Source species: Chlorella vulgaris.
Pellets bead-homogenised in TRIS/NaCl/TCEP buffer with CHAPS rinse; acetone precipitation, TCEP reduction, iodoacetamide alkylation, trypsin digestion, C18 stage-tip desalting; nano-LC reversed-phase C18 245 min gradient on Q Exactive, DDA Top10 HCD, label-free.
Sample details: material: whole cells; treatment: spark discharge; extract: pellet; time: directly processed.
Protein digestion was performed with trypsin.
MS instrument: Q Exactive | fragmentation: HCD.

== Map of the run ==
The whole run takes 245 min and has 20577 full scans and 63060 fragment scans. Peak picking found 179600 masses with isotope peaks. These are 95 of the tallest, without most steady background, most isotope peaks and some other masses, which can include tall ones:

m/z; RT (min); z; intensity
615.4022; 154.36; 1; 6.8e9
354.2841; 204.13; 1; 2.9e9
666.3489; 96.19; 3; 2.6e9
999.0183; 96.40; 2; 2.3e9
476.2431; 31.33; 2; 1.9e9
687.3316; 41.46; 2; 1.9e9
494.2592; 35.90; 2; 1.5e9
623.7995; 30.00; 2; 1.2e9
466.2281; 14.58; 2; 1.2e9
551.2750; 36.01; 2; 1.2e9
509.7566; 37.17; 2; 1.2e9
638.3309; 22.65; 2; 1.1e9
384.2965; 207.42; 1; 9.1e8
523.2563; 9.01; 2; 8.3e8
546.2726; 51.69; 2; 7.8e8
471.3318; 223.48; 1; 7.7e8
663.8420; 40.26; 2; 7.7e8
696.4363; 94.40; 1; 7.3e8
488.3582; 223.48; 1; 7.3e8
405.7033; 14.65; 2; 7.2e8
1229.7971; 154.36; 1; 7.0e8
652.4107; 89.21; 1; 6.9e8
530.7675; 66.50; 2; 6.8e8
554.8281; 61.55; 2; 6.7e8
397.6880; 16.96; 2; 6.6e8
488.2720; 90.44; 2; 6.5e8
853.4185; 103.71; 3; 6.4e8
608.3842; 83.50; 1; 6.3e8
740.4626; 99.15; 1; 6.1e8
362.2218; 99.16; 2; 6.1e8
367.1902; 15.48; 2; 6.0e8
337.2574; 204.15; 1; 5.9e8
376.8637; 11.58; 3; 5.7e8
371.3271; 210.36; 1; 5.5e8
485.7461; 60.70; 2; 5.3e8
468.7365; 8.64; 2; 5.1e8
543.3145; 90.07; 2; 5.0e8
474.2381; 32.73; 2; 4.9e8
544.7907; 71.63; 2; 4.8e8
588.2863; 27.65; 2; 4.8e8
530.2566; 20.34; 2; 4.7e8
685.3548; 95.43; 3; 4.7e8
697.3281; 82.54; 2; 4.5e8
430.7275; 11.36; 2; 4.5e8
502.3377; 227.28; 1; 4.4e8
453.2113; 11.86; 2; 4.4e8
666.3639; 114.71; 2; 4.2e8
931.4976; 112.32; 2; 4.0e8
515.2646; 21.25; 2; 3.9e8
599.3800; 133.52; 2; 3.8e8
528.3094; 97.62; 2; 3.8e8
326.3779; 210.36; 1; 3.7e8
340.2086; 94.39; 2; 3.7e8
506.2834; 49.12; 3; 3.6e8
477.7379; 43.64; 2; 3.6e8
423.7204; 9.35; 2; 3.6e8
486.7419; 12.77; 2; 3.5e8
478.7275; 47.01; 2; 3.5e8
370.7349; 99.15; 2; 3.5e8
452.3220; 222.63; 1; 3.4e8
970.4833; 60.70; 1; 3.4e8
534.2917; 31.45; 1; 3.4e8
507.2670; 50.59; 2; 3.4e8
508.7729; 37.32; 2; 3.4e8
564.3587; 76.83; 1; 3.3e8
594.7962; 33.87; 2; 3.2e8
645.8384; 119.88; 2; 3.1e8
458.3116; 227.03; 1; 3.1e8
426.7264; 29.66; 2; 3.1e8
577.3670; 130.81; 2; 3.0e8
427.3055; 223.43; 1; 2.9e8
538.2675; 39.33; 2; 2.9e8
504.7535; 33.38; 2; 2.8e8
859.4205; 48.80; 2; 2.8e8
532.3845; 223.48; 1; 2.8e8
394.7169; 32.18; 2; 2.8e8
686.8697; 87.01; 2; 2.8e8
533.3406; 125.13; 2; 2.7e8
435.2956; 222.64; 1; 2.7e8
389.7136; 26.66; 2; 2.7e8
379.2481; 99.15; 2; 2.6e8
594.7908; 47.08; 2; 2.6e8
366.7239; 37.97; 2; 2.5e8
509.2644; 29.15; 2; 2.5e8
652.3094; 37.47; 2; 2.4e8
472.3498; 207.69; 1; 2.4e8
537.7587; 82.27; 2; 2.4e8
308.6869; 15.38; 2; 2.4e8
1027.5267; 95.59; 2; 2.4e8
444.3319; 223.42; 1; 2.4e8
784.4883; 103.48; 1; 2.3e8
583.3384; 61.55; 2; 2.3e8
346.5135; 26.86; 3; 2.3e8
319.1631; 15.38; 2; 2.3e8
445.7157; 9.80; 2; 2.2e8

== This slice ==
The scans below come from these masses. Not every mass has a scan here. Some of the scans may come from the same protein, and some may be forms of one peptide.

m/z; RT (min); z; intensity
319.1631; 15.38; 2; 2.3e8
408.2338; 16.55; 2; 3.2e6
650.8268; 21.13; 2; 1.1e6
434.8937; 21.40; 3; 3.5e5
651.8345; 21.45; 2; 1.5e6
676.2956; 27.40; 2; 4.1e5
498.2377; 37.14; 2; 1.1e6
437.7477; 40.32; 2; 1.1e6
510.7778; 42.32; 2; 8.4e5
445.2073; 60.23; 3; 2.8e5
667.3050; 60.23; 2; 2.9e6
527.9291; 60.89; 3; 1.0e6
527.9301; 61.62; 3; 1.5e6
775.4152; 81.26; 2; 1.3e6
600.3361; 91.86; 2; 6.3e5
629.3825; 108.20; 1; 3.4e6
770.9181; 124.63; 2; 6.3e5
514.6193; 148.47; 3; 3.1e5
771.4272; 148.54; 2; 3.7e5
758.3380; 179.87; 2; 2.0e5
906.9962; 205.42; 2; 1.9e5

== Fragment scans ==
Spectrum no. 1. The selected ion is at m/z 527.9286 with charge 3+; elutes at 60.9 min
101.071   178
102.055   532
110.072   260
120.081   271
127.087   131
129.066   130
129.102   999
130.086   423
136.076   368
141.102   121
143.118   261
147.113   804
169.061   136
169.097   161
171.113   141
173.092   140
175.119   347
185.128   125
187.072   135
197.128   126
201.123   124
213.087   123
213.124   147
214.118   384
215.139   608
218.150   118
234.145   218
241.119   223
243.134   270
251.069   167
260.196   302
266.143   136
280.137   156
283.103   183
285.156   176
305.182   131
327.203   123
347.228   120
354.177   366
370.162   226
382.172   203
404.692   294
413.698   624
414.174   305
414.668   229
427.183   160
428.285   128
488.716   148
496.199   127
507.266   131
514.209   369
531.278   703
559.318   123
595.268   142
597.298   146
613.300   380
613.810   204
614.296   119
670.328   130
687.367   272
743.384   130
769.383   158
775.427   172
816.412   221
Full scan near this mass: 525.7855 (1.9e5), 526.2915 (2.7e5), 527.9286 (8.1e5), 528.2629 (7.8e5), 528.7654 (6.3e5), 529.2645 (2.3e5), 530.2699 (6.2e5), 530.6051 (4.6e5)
Leading candidate: LENPDTHEAIDLSK (99%)
Source protein: MI domain-containing protein (D9Q98_009630, A0A9D4TFM1)
Interpreted peaks:
* 129.10 = y1-18
* 147.11 = y1
* 215.14 = a2
* 102.06 = imm E
* 130.09 = y1-17
* 613.30 = y11^2
* 243.13 = b2
* 110.07 = imm H
* 234.15 = y2
* 507.27 = y9^2
* 670.33 = y12^2
* 347.23 = y3

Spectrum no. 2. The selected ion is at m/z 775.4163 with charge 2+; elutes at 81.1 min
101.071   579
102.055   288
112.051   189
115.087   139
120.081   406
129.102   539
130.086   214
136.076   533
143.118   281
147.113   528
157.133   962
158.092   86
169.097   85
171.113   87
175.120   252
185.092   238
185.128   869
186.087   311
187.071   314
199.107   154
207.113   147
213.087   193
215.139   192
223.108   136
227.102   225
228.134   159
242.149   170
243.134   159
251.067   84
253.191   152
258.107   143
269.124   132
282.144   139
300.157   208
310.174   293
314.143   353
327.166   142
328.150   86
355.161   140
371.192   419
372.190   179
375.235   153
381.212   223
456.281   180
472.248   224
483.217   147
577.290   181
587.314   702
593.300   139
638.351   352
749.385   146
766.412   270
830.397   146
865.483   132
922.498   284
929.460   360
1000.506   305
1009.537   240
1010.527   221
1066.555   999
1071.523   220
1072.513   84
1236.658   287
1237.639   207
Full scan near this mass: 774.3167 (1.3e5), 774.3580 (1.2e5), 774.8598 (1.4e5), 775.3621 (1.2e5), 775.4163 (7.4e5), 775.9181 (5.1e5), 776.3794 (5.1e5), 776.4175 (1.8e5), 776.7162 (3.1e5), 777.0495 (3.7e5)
Leading candidate: ALEGLGSGVQGSLAYK (99%)
Source protein: Gamma carbonic anhydrase (D9Q98_007720, A0A9D4YTN0)
Interpreted peaks:
* 1066.56 = y11
* 157.13 = a2
* 185.13 = b2
* 101.07 = imm Q
* 129.10 = y1-18
* 136.08 = imm Y
* 147.11 = y1
* 371.19 = b4
* 638.35 = y6
* 310.17 = y2
* 102.06 = imm E
* 1236.66 = y13
* 922.50 = y9
* 766.41 = y7
* 1009.54 = y10
* 381.21 = y3
* 130.09 = y1-17
* 300.16 = internal LEG
* 372.19 = internal SGVQ
* 228.13 = internal GLG
* 749.39 = y7-17
* 282.14 = internal LEG-18
* 865.48 = y8

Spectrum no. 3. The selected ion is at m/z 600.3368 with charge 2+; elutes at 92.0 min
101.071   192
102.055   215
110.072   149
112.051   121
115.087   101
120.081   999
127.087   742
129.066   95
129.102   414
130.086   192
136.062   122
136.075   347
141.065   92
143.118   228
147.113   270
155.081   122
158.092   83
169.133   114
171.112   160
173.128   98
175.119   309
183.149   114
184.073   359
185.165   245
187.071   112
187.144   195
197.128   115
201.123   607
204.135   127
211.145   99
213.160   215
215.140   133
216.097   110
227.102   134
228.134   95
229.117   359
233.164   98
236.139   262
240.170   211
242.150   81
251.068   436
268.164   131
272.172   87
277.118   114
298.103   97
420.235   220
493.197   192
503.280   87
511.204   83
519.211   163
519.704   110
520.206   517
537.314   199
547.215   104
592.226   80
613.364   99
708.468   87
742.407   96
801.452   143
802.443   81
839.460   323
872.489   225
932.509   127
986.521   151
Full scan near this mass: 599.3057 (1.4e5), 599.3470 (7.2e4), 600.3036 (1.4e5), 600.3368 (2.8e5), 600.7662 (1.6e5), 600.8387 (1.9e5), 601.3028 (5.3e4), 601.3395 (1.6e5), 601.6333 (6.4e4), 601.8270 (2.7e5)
Leading candidate: DLVAGQLADIGK (99%)
Source protein: MPN domain-containing protein (D9Q98_003160, A0A9D4TS78)
Interpreted peaks:
* 201.12 = a2
* 129.10 = y1-18
* 229.12 = b2
* 147.11 = y1
* 872.49 = y9
* 101.07 = imm Q
* 130.09 = y1-17
* 801.45 = y8
* 204.14 = y2
* 503.28 = y5

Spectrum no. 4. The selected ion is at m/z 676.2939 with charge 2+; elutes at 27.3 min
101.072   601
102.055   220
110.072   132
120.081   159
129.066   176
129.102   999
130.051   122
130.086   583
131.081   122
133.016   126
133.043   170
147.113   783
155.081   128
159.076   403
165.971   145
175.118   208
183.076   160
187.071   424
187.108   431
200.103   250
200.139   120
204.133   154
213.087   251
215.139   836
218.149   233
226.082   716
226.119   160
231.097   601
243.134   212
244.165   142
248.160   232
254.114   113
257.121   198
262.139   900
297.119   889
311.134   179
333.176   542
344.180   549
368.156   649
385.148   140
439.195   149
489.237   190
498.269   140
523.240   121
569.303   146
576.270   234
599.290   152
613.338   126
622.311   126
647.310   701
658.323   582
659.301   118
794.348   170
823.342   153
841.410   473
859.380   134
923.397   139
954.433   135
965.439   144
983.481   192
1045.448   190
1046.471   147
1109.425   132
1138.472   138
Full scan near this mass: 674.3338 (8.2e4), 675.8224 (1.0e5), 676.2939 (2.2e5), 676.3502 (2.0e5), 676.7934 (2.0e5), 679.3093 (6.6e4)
Leading candidate: EIADEM[Oxidation]ASGEAGR (90%)
Source protein: glycine--tRNA ligase (D9Q98_006343, A0A9D4TK45)
Interpreted peaks:
* 215.14 = a2
* 647.31 = y7
* 576.27 = y6
* 102.06 = a1
* 243.13 = b2
* 175.12 = y1
* 1045.45 = y11-64
* 489.24 = y5
* 794.35 = y8
* 923.40 = y9

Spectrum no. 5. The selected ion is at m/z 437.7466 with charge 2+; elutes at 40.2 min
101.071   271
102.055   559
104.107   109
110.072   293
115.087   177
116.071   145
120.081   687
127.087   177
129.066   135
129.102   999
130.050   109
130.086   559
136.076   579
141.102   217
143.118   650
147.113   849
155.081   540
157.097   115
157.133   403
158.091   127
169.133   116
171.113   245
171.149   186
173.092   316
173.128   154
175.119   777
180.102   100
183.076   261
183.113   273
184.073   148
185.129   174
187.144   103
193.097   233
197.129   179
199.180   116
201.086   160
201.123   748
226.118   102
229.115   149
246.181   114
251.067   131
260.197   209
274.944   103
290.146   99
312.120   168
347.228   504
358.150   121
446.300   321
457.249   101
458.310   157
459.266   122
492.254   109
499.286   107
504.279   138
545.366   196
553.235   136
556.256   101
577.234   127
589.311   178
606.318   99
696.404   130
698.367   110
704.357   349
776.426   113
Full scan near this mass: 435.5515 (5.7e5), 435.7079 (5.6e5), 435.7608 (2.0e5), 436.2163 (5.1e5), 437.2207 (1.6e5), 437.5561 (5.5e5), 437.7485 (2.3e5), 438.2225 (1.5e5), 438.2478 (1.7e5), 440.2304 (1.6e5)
Leading candidate: EAEVVSLK (98%)
Source protein: Uncharacterized protein (D9Q98_009037, A0A9D4TH54)
Interpreted peaks:
* 129.10 = y1-18
* 147.11 = y1
* 130.09 = y1-17
* 102.06 = a1
* 347.23 = y3
* 446.30 = y4
* 173.09 = a2
* 183.08 = b2-18
* 260.20 = y2
* 545.37 = y5
* 312.12 = b3-18
* 201.09 = b2

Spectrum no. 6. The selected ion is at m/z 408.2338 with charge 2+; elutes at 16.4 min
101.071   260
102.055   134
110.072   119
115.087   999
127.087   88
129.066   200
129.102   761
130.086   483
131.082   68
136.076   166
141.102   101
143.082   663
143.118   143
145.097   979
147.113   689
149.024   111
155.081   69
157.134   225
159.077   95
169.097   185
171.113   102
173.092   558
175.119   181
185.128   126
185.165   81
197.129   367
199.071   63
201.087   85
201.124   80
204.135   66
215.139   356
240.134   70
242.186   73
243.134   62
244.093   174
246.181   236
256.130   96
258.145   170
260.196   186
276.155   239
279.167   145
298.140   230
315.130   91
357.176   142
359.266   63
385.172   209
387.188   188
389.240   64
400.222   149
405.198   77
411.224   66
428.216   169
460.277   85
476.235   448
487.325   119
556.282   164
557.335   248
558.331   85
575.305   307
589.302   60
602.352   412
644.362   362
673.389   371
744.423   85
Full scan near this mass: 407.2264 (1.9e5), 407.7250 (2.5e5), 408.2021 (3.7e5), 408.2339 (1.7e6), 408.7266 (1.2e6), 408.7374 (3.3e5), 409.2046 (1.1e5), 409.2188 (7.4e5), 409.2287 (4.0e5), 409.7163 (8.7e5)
Leading candidate: [Carbamidomethyl]-VAAEQIK (35%); or AQGLGEIK (10%); or another sequence or form (55%)
Source protein: MPN domain-containing protein (D9Q98_003160, A0A9D4TS78), if the peptide is right
Interpreted peaks (best match):
* 129.10 = a1
* 147.11 = y1
* 130.09 = y1-17
* 101.07 = imm Q
* 260.20 = y2
* 428.22 = b4
* 556.28 = b5
* 400.22 = a4
* 102.06 = imm E
* 242.19 = y2-18

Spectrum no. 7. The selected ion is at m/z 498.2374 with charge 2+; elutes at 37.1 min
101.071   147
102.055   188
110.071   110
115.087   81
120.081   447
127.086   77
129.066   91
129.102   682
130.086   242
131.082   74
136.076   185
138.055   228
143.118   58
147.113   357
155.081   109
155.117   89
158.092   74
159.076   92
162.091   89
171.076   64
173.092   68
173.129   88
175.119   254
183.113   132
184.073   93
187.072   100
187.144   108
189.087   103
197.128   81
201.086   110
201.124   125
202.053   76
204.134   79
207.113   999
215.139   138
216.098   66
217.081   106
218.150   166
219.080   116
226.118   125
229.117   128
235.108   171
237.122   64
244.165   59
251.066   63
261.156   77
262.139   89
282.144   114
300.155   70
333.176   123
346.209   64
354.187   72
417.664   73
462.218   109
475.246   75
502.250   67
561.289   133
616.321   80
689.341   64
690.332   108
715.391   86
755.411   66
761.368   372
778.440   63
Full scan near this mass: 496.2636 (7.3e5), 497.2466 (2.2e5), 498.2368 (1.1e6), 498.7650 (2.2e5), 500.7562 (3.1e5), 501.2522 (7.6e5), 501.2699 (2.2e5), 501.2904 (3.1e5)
Leading candidate: SFAEVEADK (99%)
Source protein: Gamma carbonic anhydrase (D9Q98_007720, A0A9D4YTN0)
Interpreted peaks:
* 207.11 = a2
* 129.10 = y1-18
* 120.08 = imm F
* 761.37 = y7
* 147.11 = y1
* 130.09 = y1-17
* 102.06 = imm E
* 235.11 = b2
* 561.29 = y5
* 333.18 = y3
* 282.14 = internal AEV-18
* 462.22 = y4
* 690.33 = y6
* 262.14 = y2
* 300.16 = internal AEV

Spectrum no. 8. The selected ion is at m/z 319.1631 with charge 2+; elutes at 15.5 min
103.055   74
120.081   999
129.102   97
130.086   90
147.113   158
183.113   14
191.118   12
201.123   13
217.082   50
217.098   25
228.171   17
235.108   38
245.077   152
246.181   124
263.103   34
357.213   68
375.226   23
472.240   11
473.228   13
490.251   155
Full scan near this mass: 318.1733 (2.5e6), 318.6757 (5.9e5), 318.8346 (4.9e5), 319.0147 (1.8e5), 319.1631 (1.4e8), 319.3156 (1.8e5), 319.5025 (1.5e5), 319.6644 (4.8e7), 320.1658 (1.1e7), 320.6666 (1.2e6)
Leading candidate: unidentified

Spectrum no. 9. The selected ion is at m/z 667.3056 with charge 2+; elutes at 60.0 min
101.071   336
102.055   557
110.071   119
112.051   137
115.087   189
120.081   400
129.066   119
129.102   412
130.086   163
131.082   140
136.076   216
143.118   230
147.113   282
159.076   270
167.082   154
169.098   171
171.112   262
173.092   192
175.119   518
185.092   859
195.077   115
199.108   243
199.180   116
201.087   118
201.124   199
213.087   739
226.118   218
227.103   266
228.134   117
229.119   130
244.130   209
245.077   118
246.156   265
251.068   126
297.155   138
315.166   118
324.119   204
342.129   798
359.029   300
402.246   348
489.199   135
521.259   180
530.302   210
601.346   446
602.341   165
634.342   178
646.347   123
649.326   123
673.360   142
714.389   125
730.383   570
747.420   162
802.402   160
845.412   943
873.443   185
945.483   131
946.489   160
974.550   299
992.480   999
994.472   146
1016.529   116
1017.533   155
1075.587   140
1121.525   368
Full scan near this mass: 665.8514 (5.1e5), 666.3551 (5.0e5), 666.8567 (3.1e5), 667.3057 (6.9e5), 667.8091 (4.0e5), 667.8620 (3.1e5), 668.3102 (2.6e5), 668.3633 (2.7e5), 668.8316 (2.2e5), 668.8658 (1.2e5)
Leading candidate: DPEFDEAQGVAR (99%)
Source protein: Gamma carbonic anhydrase (D9Q98_007720, A0A9D4YTN0)
Interpreted peaks:
* 992.48 = y9
* 845.41 = y8
* 185.09 = a2
* 342.13 = b3
* 213.09 = b2
* 730.38 = y7
* 102.06 = imm E
* 175.12 = y1
* 601.35 = y6
* 120.08 = imm F
* 1121.53 = y10
* 402.25 = y4
* 101.07 = imm Q
* 227.10 = internal PE
* 246.16 = y2
* 171.11 = internal VA
* 199.11 = internal PE-28
* 143.12 = internal VA-28
* 530.30 = y5
* 324.12 = b3-18
* 173.09 = internal EA-28
* 489.20 = b4
* 201.09 = internal EA
* 245.08 = internal DE
* 228.13 = internal GVA
* 195.08 = b2-18

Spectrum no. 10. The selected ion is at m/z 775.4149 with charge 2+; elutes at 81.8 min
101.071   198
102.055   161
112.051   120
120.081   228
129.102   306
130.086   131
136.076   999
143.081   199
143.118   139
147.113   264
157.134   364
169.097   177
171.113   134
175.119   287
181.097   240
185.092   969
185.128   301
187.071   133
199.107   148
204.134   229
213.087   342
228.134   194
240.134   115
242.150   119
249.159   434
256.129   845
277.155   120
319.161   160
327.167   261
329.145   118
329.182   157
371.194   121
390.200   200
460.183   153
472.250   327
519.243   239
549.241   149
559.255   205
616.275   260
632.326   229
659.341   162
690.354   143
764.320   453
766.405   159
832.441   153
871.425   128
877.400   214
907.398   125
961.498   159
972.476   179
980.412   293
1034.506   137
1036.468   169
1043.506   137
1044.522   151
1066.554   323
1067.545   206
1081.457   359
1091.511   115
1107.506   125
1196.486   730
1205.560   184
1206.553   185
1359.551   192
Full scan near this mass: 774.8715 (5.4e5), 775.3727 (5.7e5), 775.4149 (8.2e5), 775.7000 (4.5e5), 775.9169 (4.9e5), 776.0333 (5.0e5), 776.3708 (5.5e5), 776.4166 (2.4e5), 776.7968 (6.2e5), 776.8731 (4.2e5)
Same precursor as scan 2. Shared peaks include that scan's b2, b4, y1, y7 and y11.
Leading candidate: ALEGLGSGVQGSLAYK (90%)
Source protein: Gamma carbonic anhydrase (D9Q98_007720, A0A9D4YTN0)
Interpreted peaks:
* 136.08 = imm Y
* 157.13 = a2
* 1066.55 = y11
* 129.10 = y1-18
* 185.13 = b2
* 147.11 = y1
* 101.07 = imm Q
* 102.06 = imm E
* 766.41 = y7
* 130.09 = y1-17
* 371.19 = b4

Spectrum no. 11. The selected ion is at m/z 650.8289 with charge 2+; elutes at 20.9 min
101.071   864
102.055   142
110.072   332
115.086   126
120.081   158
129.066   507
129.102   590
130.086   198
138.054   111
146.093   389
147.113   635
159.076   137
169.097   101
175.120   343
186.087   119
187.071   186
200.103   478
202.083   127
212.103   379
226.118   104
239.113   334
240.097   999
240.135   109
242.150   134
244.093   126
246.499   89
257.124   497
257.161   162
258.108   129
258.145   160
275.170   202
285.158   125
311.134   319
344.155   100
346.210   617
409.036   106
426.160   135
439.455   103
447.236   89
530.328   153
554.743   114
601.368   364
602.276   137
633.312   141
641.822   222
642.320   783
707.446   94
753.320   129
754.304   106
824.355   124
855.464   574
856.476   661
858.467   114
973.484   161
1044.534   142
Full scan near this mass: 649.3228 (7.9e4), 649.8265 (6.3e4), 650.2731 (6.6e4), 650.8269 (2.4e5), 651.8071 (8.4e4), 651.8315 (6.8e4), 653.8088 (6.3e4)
Leading candidate: QQADEQAAIAQK (99%)
Source protein: MI domain-containing protein (D9Q98_009630, A0A9D4TFM1)
Interpreted peaks:
* 240.10 = b2-17
* 101.07 = a1
* 642.32 = precursor-17^2
* 147.11 = y1
* 346.21 = y3
* 129.10 = y1-18
* 257.12 = b2
* 200.10 = internal QA
* 601.37 = y6
* 239.11 = b2-18
* 311.13 = b3-17
* 641.82 = precursor-18^2
* 275.17 = y2
* 130.09 = y1-17
* 187.07 = internal AD
* 257.16 = y2-18
* 973.48 = y9
* 258.15 = y2-17
* 530.33 = y5
* 102.06 = imm E
* 1044.53 = y10
* 159.08 = internal AD-28
* 426.16 = b4-17
* 753.32 = b7-18
* 258.11 = internal EQ
* 824.36 = b8-18
* 858.47 = y8
* 754.30 = b7-17

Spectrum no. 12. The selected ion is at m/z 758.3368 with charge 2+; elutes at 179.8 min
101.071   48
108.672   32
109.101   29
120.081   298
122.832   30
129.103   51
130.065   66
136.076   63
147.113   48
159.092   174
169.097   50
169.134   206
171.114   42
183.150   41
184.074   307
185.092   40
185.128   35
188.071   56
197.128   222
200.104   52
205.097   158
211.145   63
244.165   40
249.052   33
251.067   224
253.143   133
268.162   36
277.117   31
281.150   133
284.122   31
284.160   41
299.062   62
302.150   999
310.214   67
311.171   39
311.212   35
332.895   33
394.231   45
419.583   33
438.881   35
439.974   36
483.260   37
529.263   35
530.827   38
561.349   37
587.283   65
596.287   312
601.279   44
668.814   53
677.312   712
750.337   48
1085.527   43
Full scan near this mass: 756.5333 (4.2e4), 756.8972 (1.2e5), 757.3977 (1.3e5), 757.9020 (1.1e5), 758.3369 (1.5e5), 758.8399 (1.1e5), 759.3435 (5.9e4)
Leading candidate: no reliable match

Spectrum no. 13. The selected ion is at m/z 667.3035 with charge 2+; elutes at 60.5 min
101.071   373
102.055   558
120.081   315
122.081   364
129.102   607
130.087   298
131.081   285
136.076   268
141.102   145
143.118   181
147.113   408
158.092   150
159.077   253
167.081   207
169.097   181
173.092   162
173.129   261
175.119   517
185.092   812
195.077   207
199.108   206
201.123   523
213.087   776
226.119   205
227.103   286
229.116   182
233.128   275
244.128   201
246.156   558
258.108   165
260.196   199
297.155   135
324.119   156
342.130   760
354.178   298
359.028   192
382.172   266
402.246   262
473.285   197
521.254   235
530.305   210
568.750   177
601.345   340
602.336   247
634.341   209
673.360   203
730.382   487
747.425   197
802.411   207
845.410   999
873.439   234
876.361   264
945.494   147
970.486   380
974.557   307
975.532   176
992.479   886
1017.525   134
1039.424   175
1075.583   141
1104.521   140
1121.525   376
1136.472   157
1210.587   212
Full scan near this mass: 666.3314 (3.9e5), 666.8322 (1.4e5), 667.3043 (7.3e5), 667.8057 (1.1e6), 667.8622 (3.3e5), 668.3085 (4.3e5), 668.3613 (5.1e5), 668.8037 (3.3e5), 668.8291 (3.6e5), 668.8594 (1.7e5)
Same precursor as scan 9. The peaks in common include scan 9's y2, y4, y5, y6, y7, y8, y9 and y10.
Leading candidate: DPEFDEAQGVAR (99%)
Source protein: Gamma carbonic anhydrase (D9Q98_007720, A0A9D4YTN0)
Interpreted peaks:
* 845.41 = y8
* 992.48 = y9
* 185.09 = a2
* 213.09 = b2
* 342.13 = b3
* 102.06 = imm E
* 246.16 = y2
* 175.12 = y1
* 730.38 = y7
* 1121.53 = y10
* 101.07 = imm Q
* 601.35 = y6
* 120.08 = imm F
* 402.25 = y4
* 530.31 = y5
* 195.08 = b2-18
* 324.12 = b3-18
* 158.09 = y1-17

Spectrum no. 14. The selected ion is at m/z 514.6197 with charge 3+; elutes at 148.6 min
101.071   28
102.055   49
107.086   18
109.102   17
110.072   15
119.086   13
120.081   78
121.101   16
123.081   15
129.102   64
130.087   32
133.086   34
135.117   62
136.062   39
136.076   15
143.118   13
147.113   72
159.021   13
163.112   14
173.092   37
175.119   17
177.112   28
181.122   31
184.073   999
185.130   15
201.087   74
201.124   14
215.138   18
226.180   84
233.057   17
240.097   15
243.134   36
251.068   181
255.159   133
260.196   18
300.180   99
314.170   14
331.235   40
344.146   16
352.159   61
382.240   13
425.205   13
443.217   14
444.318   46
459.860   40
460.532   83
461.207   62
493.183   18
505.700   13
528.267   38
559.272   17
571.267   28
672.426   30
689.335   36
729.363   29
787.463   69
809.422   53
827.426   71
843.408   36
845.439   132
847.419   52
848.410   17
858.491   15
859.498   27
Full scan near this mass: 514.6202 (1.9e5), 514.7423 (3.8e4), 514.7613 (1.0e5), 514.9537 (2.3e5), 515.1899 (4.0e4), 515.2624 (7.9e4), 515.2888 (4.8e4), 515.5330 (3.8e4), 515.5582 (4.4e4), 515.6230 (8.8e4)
Leading candidate: AELEQLADDILAIK (90%)
Source protein: Uncharacterized protein (D9Q98_009037, A0A9D4TH54)
Interpreted peaks:
* 201.09 = b2
* 147.11 = y1
* 787.46 = y7
* 129.10 = y1-18
* 102.06 = imm E
* 444.32 = y4
* 331.24 = y3
* 173.09 = a2
* 130.09 = y1-17
* 672.43 = y6
* 571.27 = b5
* 101.07 = imm Q
* 260.20 = y2
* 858.49 = y8
* 443.22 = b4
* 314.17 = b3
* 425.21 = b4-18

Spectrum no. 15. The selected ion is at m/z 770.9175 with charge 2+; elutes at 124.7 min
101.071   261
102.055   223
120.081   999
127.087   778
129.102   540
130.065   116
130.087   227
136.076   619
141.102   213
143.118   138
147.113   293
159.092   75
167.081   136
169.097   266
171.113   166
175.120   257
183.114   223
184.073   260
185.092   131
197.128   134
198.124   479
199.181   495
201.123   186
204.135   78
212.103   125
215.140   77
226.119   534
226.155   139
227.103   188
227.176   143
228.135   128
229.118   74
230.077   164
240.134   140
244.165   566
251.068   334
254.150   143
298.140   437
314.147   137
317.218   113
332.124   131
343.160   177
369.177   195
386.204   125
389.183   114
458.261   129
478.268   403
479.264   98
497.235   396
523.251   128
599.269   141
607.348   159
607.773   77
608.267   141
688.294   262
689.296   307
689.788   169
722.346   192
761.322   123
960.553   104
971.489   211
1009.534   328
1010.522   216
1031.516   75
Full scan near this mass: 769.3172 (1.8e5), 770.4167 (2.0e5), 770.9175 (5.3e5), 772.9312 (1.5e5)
Leading candidate: LLDNLDDLAVDVPK selected as M+1 (75%); or another sequence or form (25%)
Source protein: MI domain-containing protein (D9Q98_009630, A0A9D4TFM1), if the peptide is right
Interpreted peaks:
* 244.17 = y2
* 129.10 = y1-18
* 199.18 = a2
* 147.11 = y1
* 130.09 = y1-17
* 971.49 = y9
* 227.18 = b2
* 226.16 = y2-18
* 458.26 = y4

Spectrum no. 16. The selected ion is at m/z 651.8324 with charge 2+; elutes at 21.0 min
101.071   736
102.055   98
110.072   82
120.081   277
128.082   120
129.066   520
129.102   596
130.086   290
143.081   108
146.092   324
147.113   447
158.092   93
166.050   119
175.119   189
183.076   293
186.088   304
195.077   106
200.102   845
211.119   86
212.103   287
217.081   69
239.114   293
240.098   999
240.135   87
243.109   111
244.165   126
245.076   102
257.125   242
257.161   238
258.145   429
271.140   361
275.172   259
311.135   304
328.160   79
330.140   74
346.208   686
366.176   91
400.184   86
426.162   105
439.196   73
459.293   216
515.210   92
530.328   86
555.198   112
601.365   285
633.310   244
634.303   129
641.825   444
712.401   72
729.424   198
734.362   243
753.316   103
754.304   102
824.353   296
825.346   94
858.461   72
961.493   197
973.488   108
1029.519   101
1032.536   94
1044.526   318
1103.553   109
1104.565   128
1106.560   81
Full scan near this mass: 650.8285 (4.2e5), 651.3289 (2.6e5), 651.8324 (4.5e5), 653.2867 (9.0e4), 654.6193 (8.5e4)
Leading candidate: QQADEQAAIAQK selected as M+2 (99%)
Source protein: MI domain-containing protein (D9Q98_009630, A0A9D4TFM1)
Interpreted peaks:
* 240.10 = b2-17
* 200.10 = internal QA
* 101.07 = a1
* 346.21 = y3
* 129.10 = y1-18
* 147.11 = y1
* 641.83 = precursor-18^2
* 258.15 = y2-17
* 271.14 = internal QAA
* 1044.53 = y10
* 311.14 = b3-17
* 824.35 = b8-18
* 239.11 = b2-18
* 130.09 = y1-17
* 601.37 = y6
* 275.17 = y2
* 257.13 = b2
* 257.16 = y2-18
* 459.29 = y4
* 729.42 = y7
* 555.20 = b5-17
* 143.08 = internal AA
* 973.49 = y9
* 426.16 = b4-17
* 753.32 = b7-18
* 245.08 = internal DE
* 754.30 = b7-17
* 102.06 = imm E
* 825.35 = b8-17
* 400.18 = internal EQAA
* 530.33 = y5
* 328.16 = b3
* 858.46 = y8
* 712.40 = y7-17
* 217.08 = internal DE-28

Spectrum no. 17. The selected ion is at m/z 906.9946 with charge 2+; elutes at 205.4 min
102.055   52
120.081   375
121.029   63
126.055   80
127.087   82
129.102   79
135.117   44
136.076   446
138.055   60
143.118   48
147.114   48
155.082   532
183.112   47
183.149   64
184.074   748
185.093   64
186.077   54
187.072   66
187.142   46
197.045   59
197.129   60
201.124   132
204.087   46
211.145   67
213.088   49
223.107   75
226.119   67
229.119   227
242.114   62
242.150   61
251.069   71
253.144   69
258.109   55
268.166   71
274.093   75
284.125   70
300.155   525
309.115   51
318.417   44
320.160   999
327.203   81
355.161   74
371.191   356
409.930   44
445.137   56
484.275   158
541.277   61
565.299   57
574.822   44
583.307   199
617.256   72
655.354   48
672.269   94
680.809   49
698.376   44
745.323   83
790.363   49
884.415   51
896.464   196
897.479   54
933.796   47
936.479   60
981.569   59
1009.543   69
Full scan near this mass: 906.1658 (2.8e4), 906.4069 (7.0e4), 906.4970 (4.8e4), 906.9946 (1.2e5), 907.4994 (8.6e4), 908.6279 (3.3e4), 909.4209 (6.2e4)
Leading candidate: DLAALPSGILDLAELPGF selected as M+1 (70%); or another sequence or form (30%)
Source protein: glycine--tRNA ligase (D9Q98_006343, A0A9D4TK45), if the peptide is right
Interpreted peaks:
* 320.16 = y3
* 300.16 = b3
* 120.08 = imm F
* 371.19 = b4
* 229.12 = b2
* 583.31 = internal PSGILD
* 484.28 = b5
* 201.12 = a2
* 223.11 = y2
* 268.17 = internal LPG
* 242.11 = internal PSG
* 897.48 = precursor-18^2
* 102.06 = imm E

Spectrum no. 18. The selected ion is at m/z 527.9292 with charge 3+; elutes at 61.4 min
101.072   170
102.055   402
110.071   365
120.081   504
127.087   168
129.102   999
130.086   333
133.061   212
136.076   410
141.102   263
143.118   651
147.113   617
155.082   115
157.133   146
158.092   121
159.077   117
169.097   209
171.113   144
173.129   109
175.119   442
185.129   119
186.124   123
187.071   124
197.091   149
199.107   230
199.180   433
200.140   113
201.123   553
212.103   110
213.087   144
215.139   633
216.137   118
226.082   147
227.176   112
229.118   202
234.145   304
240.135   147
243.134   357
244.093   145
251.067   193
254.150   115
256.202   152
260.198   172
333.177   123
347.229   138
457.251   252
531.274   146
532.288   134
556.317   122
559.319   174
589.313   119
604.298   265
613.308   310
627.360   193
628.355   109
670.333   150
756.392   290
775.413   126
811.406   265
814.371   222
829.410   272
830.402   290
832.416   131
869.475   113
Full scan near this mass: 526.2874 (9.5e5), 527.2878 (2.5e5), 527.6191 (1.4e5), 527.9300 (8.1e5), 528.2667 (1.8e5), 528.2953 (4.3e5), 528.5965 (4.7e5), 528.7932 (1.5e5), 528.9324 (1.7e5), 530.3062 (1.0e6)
Same precursor as scan 1. Recurring here: scan 1's b2, y1, y2, y3, y11^2 and y12^2.
Leading candidate: LENPDTHEAIDLSK (90%)
Source protein: MI domain-containing protein (D9Q98_009630, A0A9D4TFM1)
Interpreted peaks:
* 129.10 = y1-18
* 215.14 = a2
* 147.11 = y1
* 102.06 = imm E
* 110.07 = imm H
* 243.13 = b2
* 130.09 = y1-17
* 613.31 = y11^2
* 234.15 = y2
* 604.30 = y11-18^2
* 670.33 = y12^2
* 347.23 = y3
* 775.41 = y7
* 216.14 = y2-18

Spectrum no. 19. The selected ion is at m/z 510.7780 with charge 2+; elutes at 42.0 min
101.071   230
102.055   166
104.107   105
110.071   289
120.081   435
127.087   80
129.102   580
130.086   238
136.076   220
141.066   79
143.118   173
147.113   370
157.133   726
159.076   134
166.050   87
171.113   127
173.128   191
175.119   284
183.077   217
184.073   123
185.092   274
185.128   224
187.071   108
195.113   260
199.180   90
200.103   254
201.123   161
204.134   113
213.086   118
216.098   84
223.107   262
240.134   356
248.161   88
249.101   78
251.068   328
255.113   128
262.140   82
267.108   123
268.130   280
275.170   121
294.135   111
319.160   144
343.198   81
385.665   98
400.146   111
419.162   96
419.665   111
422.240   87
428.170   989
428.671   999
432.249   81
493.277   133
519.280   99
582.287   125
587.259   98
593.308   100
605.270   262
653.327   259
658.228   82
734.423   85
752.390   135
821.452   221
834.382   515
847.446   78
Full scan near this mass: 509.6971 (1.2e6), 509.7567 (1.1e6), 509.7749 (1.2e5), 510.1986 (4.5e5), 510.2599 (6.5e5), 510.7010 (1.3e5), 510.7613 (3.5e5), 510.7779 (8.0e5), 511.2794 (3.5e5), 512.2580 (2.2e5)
Leading candidate: AQSLQAFAGK (99%)
Source protein: Gamma carbonic anhydrase (D9Q98_007720, A0A9D4YTN0)
Interpreted peaks:
* 129.10 = y1-18
* 120.08 = imm F
* 147.11 = y1
* 200.10 = b2
* 130.09 = y1-17
* 101.07 = imm Q
* 821.45 = y8
* 183.08 = b2-17
* 493.28 = y5
* 582.29 = b6-17
* 275.17 = y3
* 204.13 = y2
* 422.24 = y4
* 734.42 = y7

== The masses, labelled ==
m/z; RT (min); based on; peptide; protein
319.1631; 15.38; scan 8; unknown; -
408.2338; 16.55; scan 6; [Carbamidomethyl]-VAAEQIK (only a guess); MPN domain-containing protein (A0A9D4TS78), if the peptide is right
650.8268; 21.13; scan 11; QQADEQAAIAQK; MI domain-containing protein (A0A9D4TFM1)
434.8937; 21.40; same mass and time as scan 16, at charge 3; QQADEQAAIAQK selected as M+2; MI domain-containing protein (A0A9D4TFM1)
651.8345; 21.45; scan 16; QQADEQAAIAQK selected as M+2; MI domain-containing protein (A0A9D4TFM1)
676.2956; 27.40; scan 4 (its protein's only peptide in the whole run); EIADEM[Oxidation]ASGEAGR; glycine--tRNA ligase (A0A9D4TK45) (rests on one peptide)
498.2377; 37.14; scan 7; SFAEVEADK; Gamma carbonic anhydrase (A0A9D4YTN0)
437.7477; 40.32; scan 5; EAEVVSLK; Uncharacterized protein (A0A9D4TH54)
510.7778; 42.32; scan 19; AQSLQAFAGK; Gamma carbonic anhydrase (A0A9D4YTN0)
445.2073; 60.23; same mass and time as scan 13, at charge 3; DPEFDEAQGVAR; Gamma carbonic anhydrase (A0A9D4YTN0)
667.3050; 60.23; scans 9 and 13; DPEFDEAQGVAR; Gamma carbonic anhydrase (A0A9D4YTN0)
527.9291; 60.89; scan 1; LENPDTHEAIDLSK; MI domain-containing protein (A0A9D4TFM1)
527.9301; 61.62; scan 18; LENPDTHEAIDLSK; MI domain-containing protein (A0A9D4TFM1)
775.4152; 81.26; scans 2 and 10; ALEGLGSGVQGSLAYK; Gamma carbonic anhydrase (A0A9D4YTN0)
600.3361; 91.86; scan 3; DLVAGQLADIGK; MPN domain-containing protein (A0A9D4TS78)
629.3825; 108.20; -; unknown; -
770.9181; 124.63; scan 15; LLDNLDDLAVDVPK selected as M+1 (uncertain); MI domain-containing protein (A0A9D4TFM1), if the peptide is right
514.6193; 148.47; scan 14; AELEQLADDILAIK; Uncharacterized protein (A0A9D4TH54)
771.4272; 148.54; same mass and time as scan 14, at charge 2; AELEQLADDILAIK; Uncharacterized protein (A0A9D4TH54)
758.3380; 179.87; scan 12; unknown; -
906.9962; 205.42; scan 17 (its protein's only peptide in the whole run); DLAALPSGILDLAELPGF selected as M+1 (uncertain); glycine--tRNA ligase (A0A9D4TK45), if the peptide is right (rests on one peptide)

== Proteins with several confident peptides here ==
- Scans 1, 11, 16 and 18: 2 peptides of MI domain-containing protein (D9Q98_009630, A0A9D4TFM1). These scans cover residues 399-412 and 717-728 of its 1646 residues. Scan 15 may belong here too.
- Scans 2, 7, 9, 10, 13 and 19: 4 peptides of Gamma carbonic anhydrase (D9Q98_007720, A0A9D4YTN0). These scans cover residues 18-33, 39-48, 218-226 and 236-247 of its 261 residues.
- Scans 5 and 14: 2 peptides of Uncharacterized protein (D9Q98_009037, A0A9D4TH54). These scans cover residues 175-182 and 246-259 of its 348 residues.